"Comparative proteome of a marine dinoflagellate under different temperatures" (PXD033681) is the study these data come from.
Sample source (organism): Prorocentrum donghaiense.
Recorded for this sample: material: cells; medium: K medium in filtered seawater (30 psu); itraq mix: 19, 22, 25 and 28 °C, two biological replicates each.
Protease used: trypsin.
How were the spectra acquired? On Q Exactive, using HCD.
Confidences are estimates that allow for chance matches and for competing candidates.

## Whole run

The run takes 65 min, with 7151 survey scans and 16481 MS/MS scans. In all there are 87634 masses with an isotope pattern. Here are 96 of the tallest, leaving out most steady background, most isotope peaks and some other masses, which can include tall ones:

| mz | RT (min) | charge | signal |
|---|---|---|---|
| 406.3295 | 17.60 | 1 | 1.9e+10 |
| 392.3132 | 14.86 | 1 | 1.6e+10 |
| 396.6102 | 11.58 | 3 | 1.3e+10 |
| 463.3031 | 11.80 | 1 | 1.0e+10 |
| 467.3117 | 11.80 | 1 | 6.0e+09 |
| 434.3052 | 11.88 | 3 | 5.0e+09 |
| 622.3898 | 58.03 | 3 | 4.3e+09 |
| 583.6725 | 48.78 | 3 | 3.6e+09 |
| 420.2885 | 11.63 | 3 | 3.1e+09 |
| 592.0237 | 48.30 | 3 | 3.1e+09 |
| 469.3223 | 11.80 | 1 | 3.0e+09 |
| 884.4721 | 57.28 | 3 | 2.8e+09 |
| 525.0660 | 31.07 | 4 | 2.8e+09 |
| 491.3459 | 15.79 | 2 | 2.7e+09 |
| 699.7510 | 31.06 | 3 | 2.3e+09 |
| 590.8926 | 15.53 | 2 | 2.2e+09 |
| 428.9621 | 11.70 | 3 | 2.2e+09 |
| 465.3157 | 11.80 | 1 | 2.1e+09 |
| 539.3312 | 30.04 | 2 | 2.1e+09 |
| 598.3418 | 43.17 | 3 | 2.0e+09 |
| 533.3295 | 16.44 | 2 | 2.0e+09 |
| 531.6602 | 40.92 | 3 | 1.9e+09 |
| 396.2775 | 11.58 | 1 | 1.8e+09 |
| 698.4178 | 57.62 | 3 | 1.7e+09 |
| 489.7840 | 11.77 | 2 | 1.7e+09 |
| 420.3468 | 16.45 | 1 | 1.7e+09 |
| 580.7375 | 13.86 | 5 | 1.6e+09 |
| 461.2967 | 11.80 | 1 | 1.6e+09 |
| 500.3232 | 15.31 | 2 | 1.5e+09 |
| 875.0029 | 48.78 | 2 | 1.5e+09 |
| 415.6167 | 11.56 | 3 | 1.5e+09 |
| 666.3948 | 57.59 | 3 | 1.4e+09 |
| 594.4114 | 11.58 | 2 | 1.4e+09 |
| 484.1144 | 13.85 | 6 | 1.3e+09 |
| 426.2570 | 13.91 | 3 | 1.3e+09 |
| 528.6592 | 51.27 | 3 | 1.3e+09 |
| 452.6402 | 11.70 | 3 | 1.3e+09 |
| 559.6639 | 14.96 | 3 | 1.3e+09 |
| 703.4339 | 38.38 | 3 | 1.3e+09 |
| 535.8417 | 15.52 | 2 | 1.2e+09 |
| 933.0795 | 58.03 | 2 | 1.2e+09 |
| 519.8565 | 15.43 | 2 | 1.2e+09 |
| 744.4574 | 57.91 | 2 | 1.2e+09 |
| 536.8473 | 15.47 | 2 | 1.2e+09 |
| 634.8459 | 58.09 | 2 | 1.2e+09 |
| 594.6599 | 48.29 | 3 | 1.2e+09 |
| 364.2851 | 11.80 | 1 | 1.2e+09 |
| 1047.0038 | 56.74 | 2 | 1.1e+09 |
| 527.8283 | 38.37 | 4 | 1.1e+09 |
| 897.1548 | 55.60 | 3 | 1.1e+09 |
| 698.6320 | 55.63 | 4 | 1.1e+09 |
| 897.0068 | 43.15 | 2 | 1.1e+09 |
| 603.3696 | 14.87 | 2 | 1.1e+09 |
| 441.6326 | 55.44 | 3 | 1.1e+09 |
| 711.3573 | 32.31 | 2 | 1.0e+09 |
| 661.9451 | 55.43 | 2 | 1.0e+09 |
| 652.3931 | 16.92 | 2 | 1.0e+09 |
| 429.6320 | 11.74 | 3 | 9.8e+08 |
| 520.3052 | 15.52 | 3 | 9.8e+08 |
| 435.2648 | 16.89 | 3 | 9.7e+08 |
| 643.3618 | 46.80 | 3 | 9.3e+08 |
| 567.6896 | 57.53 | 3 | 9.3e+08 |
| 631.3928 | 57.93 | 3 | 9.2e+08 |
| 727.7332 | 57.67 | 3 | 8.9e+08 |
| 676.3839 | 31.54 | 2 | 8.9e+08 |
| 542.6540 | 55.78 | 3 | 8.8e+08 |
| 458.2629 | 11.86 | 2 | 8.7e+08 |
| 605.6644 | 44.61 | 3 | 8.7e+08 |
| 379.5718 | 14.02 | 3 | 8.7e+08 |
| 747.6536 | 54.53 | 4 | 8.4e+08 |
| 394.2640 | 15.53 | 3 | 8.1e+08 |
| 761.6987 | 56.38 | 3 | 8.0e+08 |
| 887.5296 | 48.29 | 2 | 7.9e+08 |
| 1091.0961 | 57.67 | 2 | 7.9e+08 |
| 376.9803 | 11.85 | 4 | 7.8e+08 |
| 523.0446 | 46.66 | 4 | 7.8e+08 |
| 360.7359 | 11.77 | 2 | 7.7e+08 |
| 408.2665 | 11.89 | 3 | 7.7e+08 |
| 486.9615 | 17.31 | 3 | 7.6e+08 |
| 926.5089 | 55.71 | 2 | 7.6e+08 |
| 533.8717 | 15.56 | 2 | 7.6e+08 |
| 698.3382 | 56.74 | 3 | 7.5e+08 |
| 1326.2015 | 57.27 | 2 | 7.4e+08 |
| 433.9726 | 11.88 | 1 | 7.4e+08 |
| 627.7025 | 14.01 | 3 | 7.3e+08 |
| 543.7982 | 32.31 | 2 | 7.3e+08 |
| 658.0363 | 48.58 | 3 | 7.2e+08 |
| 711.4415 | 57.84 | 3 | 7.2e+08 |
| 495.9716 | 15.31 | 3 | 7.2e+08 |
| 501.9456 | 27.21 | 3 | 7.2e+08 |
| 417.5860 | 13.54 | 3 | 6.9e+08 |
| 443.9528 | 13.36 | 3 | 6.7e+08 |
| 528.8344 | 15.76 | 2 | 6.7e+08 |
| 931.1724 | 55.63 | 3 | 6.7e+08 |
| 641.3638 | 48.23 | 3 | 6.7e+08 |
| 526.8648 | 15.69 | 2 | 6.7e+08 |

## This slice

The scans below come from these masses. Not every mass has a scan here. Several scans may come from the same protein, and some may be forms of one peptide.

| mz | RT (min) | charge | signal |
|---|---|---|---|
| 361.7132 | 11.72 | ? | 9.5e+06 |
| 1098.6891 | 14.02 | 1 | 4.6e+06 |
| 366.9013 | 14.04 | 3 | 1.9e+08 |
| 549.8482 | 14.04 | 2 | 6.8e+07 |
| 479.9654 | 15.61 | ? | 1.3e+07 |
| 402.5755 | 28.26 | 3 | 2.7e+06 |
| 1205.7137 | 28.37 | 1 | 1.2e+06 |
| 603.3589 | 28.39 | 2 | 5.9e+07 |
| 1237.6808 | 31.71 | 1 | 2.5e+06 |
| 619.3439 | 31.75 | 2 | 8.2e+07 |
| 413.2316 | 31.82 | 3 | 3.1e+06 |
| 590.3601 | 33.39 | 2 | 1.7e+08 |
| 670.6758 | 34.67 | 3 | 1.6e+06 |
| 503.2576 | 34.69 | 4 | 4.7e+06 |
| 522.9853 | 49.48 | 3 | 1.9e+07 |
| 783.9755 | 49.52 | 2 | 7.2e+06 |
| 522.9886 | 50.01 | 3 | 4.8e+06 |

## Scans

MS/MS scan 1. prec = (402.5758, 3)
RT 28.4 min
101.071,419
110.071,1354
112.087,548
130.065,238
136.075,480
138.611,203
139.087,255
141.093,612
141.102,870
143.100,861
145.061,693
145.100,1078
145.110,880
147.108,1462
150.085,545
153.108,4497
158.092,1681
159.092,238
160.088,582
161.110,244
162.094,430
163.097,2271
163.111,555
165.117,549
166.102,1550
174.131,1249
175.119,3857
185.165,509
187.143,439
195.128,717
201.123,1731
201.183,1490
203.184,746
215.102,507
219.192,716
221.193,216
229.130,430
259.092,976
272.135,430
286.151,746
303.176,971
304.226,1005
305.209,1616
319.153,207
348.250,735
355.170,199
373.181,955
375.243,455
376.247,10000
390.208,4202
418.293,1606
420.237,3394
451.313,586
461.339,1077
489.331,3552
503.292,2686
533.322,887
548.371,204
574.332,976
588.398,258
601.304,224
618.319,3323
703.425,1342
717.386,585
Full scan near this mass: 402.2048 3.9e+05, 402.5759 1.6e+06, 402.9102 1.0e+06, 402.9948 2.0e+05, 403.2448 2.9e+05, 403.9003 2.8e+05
Ion assignments:
| m/z | ion |
|---|---|
| 175.119 | y1 |
| 303.176 | y3 |
| 390.208 | y4 |
| 503.292 | y5 |
| 618.319 | y6 |
| 717.386 | y7 |
| 376.247 | b1 |
| 489.331 | b2 |
| 588.398 | b3 |
| 703.425 | b4 |
| 158.092 | y1-17 |
| 229.130 | y2-17 |
| 286.151 | y3-17 |
| 373.181 | y4-17 |
| 348.250 | a1 |
| 461.339 | a2 |
| 145.061 | int. SG |
| 201.123 | int. IS |
| 215.102 | int. VD |
| 112.087 | imm R-17 |
| 305.209 | tag ion |
Shortlist:
  (itraq8)-ALVDISGAR - high, 99%
Source protein: RNA helicase (PCOR1329_LOCUS36032, A0ABN9T6G5, Prorocentrum cordatum)

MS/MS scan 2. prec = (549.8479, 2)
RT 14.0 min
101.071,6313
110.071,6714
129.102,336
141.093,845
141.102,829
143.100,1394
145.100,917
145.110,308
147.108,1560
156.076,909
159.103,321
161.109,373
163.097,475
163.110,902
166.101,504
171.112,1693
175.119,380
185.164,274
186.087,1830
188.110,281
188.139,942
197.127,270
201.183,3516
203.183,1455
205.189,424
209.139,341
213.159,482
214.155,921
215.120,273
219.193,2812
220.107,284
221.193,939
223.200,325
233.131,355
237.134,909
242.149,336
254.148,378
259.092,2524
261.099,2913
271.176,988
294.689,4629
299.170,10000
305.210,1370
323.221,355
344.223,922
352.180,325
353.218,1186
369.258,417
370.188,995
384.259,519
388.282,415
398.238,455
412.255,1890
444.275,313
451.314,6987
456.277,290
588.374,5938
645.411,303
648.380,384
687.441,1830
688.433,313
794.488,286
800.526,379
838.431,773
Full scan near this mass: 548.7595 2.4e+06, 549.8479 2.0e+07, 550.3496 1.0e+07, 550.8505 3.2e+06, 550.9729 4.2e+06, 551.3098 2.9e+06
Ion assignments:
| m/z | ion |
|---|---|
| 451.314 | y1 |
| 588.374 | y2 |
| 687.441 | y3 |
| 800.526 | y4 |
| 171.112 | b2 |
| 299.170 | b3 |
| 412.255 | b4 |
| 648.380 | b6 |
| 456.277 | y5-17(2+) |
| 271.176 | a3 |
| 384.259 | a4 |
| 185.164 | int. LV-28 |
| 186.087 | int. GQ |
| 209.139 | int. VH-28 |
| 213.159 | int. LV |
| 214.155 | int. QL-28 |
| 237.134 | int. VH |
| 242.149 | int. QL |
| 398.238 | int. GQLV |
| 101.071 | imm Q |
| 110.071 | imm H |
| 305.210 | tag ion |
Shortlist:
  LGQLVHK(itraq8) - fairly high, 95%
Source protein: 60S ribosomal protein L7a (PCOR1329_LOCUS27655, A0ABN9S9E2, Prorocentrum cordatum)

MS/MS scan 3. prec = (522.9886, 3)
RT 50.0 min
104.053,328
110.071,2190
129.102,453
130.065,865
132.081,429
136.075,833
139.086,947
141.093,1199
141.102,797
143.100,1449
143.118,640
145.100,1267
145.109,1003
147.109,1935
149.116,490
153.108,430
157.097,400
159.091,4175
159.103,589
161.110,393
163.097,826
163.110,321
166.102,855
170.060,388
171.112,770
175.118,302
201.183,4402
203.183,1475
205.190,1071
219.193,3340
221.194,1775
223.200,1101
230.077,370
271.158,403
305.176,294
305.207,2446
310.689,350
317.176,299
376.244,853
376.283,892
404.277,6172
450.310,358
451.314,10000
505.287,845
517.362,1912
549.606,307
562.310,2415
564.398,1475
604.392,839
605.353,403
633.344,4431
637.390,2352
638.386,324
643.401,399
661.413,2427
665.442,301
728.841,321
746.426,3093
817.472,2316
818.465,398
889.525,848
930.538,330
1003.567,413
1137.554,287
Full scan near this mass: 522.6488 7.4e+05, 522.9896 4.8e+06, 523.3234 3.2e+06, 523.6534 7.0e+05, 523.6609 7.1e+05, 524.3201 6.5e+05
Ion assignments:
| m/z | ion |
|---|---|
| 451.314 | y1 |
| 637.390 | y2 |
| 376.244 | b1 |
| 505.287 | b2 |
| 562.310 | b3 |
| 633.344 | b4 |
| 746.426 | b5 |
| 817.472 | b6 |
| 930.538 | b7 |
| 310.689 | y2-17(2+) |
| 605.353 | a4 |
| 159.091 | imm W |
| 305.207 | tag ion |
Shortlist:
  (itraq8)-AEGALALWK(itraq8) - fairly high, 90%
Source protein: ADP,ATP carrier protein (PCOR1329_LOCUS45026, A0ABN9U438, Prorocentrum cordatum)

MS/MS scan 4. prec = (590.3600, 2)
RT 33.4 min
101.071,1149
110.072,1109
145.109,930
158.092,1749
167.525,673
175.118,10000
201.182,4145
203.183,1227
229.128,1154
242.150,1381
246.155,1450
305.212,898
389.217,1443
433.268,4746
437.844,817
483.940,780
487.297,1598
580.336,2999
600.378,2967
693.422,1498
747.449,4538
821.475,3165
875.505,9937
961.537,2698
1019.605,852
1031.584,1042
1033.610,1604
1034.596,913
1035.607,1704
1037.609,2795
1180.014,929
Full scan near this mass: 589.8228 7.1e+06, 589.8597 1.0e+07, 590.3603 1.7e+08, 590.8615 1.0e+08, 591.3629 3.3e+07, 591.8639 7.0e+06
Ion assignments:
| m/z | ion |
|---|---|
| 175.118 | y1 |
| 246.155 | y2 |
| 487.297 | y4 |
| 600.378 | y5 |
| 747.449 | y6 |
| 433.268 | b1 |
| 580.336 | b2 |
| 693.422 | b3 |
| 821.475 | b4 |
| 158.092 | y1-17 |
| 229.128 | y2-17 |
| 242.150 | int. LQ |
| 389.217 | int. FLQ |
| 101.071 | imm Q |
| 305.212 | tag ion |
Shortlist:
  (itraq8)-QFLQIAR - low, 50%
  (itraq8)-QFIQLAR - low, 50%
Source protein: 60S ribosomal protein L38 (PMIC02512_LOCUS3965, A0A7S2TF01, Prorocentrum micans)

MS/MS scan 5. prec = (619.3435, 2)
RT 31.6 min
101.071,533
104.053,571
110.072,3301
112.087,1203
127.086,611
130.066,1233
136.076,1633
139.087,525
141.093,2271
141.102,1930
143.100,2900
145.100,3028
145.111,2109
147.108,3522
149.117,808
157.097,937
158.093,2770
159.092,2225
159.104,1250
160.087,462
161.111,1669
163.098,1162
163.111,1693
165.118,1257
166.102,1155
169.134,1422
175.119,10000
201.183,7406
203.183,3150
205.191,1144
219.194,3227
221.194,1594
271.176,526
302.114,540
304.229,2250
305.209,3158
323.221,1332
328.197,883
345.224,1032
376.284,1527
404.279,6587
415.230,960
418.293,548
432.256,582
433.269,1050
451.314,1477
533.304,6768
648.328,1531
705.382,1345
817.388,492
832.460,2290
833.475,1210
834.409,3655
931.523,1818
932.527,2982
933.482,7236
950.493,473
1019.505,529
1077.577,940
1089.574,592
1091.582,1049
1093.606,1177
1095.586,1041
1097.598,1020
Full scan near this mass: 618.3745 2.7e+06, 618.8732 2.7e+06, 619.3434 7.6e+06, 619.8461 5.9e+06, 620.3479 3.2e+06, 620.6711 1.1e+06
Ion assignments:
| m/z | ion |
|---|---|
| 175.119 | y1 |
| 345.224 | y3 |
| 432.256 | y4 |
| 533.304 | y5 |
| 648.328 | y6 |
| 834.409 | y7 |
| 404.279 | b1 |
| 705.382 | b3 |
| 950.493 | b6 |
| 158.093 | y1-17 |
| 271.176 | y2-17 |
| 328.197 | y3-17 |
| 415.230 | y4-17 |
| 817.388 | y7-17 |
| 376.284 | a1 |
| 112.087 | imm R-17 |
| 159.092 | imm W |
Shortlist:
  (itraq8)-VWDTSGLR - high, 99%
Source protein: COPA/B second beta-propeller domain-containing protein (PCOR1329_LOCUS65758, A0ABN9WF66, Prorocentrum cordatum)

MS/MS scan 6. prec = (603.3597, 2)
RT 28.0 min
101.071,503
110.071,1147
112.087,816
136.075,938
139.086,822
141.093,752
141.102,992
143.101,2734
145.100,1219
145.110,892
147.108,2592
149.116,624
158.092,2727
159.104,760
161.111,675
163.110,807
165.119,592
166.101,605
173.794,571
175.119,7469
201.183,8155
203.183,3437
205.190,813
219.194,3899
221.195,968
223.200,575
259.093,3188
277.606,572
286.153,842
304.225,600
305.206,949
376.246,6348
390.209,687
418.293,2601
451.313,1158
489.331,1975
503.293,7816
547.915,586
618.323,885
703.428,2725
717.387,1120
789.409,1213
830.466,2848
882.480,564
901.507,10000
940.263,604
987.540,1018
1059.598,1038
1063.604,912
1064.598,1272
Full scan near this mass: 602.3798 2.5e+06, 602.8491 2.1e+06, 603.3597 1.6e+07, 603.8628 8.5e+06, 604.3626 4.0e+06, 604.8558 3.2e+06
The same neutral mass as scan 1, at another charge and at about the same time. The peaks in common include scan 1's b1, b2, b4, y1, y4, y5, y6 and y7.
Ion assignments:
| m/z | ion |
|---|---|
| 175.119 | y1 |
| 390.209 | y4 |
| 503.293 | y5 |
| 618.323 | y6 |
| 717.387 | y7 |
| 830.466 | y8 |
| 376.246 | b1 |
| 489.331 | b2 |
| 703.428 | b4 |
| 158.092 | y1-17 |
| 286.153 | y3-17 |
| 112.087 | imm R-17 |
Shortlist:
  (itraq8)-ALVDISGAR - high, 99%
Source protein: RNA helicase (PCOR1329_LOCUS36032, A0ABN9T6G5, Prorocentrum cordatum)

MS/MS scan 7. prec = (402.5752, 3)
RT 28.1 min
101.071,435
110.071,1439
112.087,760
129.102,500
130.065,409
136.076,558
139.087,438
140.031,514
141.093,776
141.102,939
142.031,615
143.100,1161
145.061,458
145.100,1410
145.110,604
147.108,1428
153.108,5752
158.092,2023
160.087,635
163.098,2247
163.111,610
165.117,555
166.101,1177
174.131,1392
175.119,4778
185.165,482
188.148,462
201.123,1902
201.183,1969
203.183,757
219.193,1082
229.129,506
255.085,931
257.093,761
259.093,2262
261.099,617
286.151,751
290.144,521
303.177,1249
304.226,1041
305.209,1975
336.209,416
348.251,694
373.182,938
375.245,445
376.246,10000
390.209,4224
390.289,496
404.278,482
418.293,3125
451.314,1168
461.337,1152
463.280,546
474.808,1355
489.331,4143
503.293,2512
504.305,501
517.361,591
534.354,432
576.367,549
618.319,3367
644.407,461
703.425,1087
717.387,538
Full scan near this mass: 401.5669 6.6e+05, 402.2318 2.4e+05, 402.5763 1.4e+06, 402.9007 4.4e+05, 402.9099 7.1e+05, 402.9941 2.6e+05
Same neutral mass as scan 6, at another charge and at about the same time. Shared peaks include that scan's b1, b2, b4, y1, y4, y5, y6 and y7.
Ion assignments:
| m/z | ion |
|---|---|
| 175.119 | y1 |
| 303.177 | y3 |
| 390.209 | y4 |
| 503.293 | y5 |
| 618.319 | y6 |
| 717.387 | y7 |
| 376.246 | b1 |
| 489.331 | b2 |
| 703.425 | b4 |
| 158.092 | y1-17 |
| 229.129 | y2-17 |
| 286.151 | y3-17 |
| 373.182 | y4-17 |
| 348.251 | a1 |
| 461.337 | a2 |
| 145.061 | int. SG |
| 201.123 | int. IS |
| 112.087 | imm R-17 |
Shortlist:
  (itraq8)-ALVDISGAR - high, 99%
Source protein: RNA helicase (PCOR1329_LOCUS36032, A0ABN9T6G5, Prorocentrum cordatum)

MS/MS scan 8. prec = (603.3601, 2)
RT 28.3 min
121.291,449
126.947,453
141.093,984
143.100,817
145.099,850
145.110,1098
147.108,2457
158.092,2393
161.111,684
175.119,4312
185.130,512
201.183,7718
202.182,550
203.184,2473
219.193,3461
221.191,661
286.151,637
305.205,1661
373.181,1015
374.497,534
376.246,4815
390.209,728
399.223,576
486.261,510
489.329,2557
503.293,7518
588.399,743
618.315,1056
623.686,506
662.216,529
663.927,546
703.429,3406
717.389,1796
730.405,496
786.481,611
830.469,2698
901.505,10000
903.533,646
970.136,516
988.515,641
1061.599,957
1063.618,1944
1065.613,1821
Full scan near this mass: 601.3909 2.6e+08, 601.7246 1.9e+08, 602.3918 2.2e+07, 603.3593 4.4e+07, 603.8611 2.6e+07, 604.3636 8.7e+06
The same neutral mass as scan 1, at another charge and at about the same time. The peaks in common include scan 1's b2, b3, b4, y1, y4, y5, y6 and y7.
Ion assignments:
| m/z | ion |
|---|---|
| 175.119 | y1 |
| 390.209 | y4 |
| 503.293 | y5 |
| 618.315 | y6 |
| 717.389 | y7 |
| 830.469 | y8 |
| 376.246 | b1 |
| 489.329 | b2 |
| 588.399 | b3 |
| 703.429 | b4 |
| 903.533 | b6 |
| 158.092 | y1-17 |
| 286.151 | y3-17 |
| 373.181 | y4-17 |
| 486.261 | y5-17 |
Shortlist:
  (itraq8)-ALVDISGAR - high, 99%
Source protein: RNA helicase (PCOR1329_LOCUS36032, A0ABN9T6G5, Prorocentrum cordatum)

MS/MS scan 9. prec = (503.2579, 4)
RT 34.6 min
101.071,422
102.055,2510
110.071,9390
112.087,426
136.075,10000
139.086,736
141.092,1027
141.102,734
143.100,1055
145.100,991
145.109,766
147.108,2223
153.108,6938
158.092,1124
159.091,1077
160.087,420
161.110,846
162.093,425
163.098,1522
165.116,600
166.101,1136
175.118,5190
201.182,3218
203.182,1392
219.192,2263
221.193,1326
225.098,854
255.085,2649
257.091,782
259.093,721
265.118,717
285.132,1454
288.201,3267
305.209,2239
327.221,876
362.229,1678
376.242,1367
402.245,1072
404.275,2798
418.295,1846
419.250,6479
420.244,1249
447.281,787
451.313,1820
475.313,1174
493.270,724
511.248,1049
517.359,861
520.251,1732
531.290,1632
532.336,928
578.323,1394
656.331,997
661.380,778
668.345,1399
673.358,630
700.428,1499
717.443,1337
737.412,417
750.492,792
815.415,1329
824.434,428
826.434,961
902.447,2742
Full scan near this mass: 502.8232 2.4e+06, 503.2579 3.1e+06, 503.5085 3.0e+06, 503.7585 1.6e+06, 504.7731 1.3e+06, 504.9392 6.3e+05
Ion assignments:
| m/z | ion |
|---|---|
| 175.118 | y1 |
| 288.201 | y2 |
| 402.245 | y3 |
| 531.290 | y4 |
| 668.345 | y5 |
| 815.415 | y6 |
| 902.447 | y7 |
| 520.251 | y8(2+) |
| 419.250 | b1 |
| 532.336 | b2 |
| 661.380 | b3 |
| 824.434 | b4 |
| 158.092 | y1-17 |
| 511.248 | y8-18(2+) |
| 225.098 | int. HS |
| 285.132 | int. FH |
| 102.055 | imm E |
| 110.071 | imm H |
| 112.087 | imm R-17 |
| 136.075 | imm Y |
| 305.209 | tag ion |
Shortlist:
  (itraq8)-NLEYFHSFHENIR - high, 99%
Source protein: COPA/B second beta-propeller domain-containing protein (PCOR1329_LOCUS65758, A0ABN9WF66, Prorocentrum cordatum)

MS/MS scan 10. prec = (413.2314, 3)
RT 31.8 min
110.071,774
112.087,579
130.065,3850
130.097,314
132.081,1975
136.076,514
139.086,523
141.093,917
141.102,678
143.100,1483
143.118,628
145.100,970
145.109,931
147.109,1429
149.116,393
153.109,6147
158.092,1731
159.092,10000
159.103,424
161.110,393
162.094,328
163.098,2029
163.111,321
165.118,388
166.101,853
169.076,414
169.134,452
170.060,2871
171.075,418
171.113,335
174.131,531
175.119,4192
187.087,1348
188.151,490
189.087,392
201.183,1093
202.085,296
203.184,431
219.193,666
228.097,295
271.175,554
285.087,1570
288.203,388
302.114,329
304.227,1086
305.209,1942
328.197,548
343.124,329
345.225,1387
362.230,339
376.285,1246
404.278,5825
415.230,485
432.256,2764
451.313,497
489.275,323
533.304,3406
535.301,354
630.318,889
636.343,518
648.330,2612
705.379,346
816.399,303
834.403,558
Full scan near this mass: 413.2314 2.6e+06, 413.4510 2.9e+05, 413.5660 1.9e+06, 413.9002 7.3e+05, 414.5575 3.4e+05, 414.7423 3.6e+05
The same neutral mass as scan 5, in a different charge state and at about the same time. The peaks in common include that scan's b1, b3, y1, y3, y4, y5, y6 and y7.
Ion assignments:
| m/z | ion |
|---|---|
| 175.119 | y1 |
| 288.203 | y2 |
| 345.225 | y3 |
| 432.256 | y4 |
| 533.304 | y5 |
| 648.330 | y6 |
| 834.403 | y7 |
| 404.278 | b1 |
| 705.379 | b3 |
| 158.092 | y1-17 |
| 271.175 | y2-17 |
| 328.197 | y3-17 |
| 415.230 | y4-17 |
| 630.318 | y6-18 |
| 816.399 | y7-18 |
| 376.285 | a1 |
| 143.118 | int. GL-28 |
| 171.075 | int. TS-18 |
| 171.113 | int. GL |
| 189.087 | int. TS |
| 302.114 | int. WD |
| 112.087 | imm R-17 |
| 159.092 | imm W |
Shortlist:
  (itraq8)-VWDTSGLR - high, 99%
Source protein: COPA/B second beta-propeller domain-containing protein (PCOR1329_LOCUS65758, A0ABN9WF66, Prorocentrum cordatum)

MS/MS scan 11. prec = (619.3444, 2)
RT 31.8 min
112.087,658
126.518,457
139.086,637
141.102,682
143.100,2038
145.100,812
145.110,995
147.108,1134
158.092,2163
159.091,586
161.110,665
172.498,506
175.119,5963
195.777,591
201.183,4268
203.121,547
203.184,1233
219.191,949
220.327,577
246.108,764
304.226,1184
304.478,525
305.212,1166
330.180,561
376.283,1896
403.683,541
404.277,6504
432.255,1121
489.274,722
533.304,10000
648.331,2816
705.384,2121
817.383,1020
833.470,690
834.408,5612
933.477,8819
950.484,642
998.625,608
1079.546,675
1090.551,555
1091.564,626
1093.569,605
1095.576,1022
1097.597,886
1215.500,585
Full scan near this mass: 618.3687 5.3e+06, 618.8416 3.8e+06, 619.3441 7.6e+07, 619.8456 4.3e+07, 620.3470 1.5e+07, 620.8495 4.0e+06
Same precursor as scan 5 and at about the same time. The peaks in common include that scan's b1, b3, b6, y1, y4, y5, y6 and y7.
Ion assignments:
| m/z | ion |
|---|---|
| 175.119 | y1 |
| 432.255 | y4 |
| 533.304 | y5 |
| 648.331 | y6 |
| 834.408 | y7 |
| 404.277 | b1 |
| 705.384 | b3 |
| 950.484 | b6 |
| 158.092 | y1-17 |
| 817.383 | y7-17 |
| 376.283 | a1 |
| 246.108 | int. TSG |
| 112.087 | imm R-17 |
| 159.091 | imm W |
| 305.212 | tag ion |
Shortlist:
  (itraq8)-VWDTSGLR - high, 99%
Source protein: COPA/B second beta-propeller domain-containing protein (PCOR1329_LOCUS65758, A0ABN9WF66, Prorocentrum cordatum)

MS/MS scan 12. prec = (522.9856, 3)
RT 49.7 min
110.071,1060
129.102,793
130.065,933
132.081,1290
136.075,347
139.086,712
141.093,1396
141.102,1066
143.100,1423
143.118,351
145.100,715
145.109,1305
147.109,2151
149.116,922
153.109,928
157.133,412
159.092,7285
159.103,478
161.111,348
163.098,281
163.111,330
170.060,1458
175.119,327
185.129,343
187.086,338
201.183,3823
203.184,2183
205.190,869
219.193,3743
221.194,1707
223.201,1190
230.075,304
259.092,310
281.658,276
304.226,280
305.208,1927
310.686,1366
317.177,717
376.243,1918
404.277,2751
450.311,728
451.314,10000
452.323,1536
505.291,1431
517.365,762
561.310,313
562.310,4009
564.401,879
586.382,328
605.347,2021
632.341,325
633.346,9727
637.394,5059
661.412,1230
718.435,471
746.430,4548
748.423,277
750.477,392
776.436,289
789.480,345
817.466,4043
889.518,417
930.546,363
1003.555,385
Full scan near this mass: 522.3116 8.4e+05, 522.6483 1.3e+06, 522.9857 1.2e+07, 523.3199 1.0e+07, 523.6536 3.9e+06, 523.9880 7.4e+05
The same precursor as scan 3 and at about the same time. Shared peaks include scan 3's b2, b3, b4, b5, b6, b7, y1 and y2.
Ion assignments:
| m/z | ion |
|---|---|
| 451.314 | y1 |
| 637.394 | y2 |
| 750.477 | y3 |
| 376.243 | b1 |
| 505.291 | b2 |
| 562.310 | b3 |
| 633.346 | b4 |
| 746.430 | b5 |
| 817.466 | b6 |
| 930.546 | b7 |
| 310.686 | y2-17(2+) |
| 605.347 | a4 |
| 718.435 | a5 |
| 157.133 | int. AL-28 |
| 185.129 | int. AL |
| 159.092 | imm W |
Shortlist:
  (itraq8)-AEGALALWK(itraq8) - high, 99%
Source protein: ADP,ATP carrier protein (PCOR1329_LOCUS45026, A0ABN9U438, Prorocentrum cordatum)

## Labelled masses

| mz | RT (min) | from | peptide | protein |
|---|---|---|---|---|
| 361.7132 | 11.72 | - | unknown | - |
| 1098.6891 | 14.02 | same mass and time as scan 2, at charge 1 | LGQLVHK(itraq8) | 60S ribosomal protein L7a (A0ABN9S9E2) |
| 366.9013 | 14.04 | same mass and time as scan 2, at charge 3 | LGQLVHK(itraq8) | 60S ribosomal protein L7a (A0ABN9S9E2) |
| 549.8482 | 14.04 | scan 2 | LGQLVHK(itraq8) | 60S ribosomal protein L7a (A0ABN9S9E2) |
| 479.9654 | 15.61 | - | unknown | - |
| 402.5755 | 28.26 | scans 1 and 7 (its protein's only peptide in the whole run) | (itraq8)-ALVDISGAR | RNA helicase (A0ABN9T6G5) (rests on one peptide) |
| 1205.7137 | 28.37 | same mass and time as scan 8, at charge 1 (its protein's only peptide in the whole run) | (itraq8)-ALVDISGAR | RNA helicase (A0ABN9T6G5) (rests on one peptide) |
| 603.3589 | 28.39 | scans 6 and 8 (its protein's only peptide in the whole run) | (itraq8)-ALVDISGAR | RNA helicase (A0ABN9T6G5) (rests on one peptide) |
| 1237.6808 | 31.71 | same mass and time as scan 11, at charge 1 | (itraq8)-VWDTSGLR | COPA/B second beta-propeller domain-containing protein (A0ABN9WF66) |
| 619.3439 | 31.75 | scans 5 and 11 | (itraq8)-VWDTSGLR | COPA/B second beta-propeller domain-containing protein (A0ABN9WF66) |
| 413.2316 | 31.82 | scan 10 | (itraq8)-VWDTSGLR | COPA/B second beta-propeller domain-containing protein (A0ABN9WF66) |
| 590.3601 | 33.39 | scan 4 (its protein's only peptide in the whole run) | (itraq8)-QFLQIAR (I or L uncertain) | 60S ribosomal protein L38 (A0A7S2TF01) (rests on one peptide) |
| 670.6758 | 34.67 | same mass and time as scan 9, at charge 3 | (itraq8)-NLEYFHSFHENIR | COPA/B second beta-propeller domain-containing protein (A0ABN9WF66) |
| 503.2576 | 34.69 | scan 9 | (itraq8)-NLEYFHSFHENIR | COPA/B second beta-propeller domain-containing protein (A0ABN9WF66) |
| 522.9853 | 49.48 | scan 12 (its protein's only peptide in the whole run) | (itraq8)-AEGALALWK(itraq8) | ADP,ATP carrier protein (A0ABN9U438) (rests on one peptide) |
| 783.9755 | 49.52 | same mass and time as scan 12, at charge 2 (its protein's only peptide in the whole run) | (itraq8)-AEGALALWK(itraq8) | ADP,ATP carrier protein (A0ABN9U438) (rests on one peptide) |
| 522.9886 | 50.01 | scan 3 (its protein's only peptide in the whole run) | (itraq8)-AEGALALWK(itraq8) | ADP,ATP carrier protein (A0ABN9U438) (rests on one peptide) |

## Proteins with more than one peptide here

- Scans 5, 9, 10 and 11: 2 peptides of COPA/B second beta-propeller domain-containing protein (PCOR1329_LOCUS65758, A0ABN9WF66, Prorocentrum cordatum). These scans cover residues 212-219 and 572-584 of its 595 residues.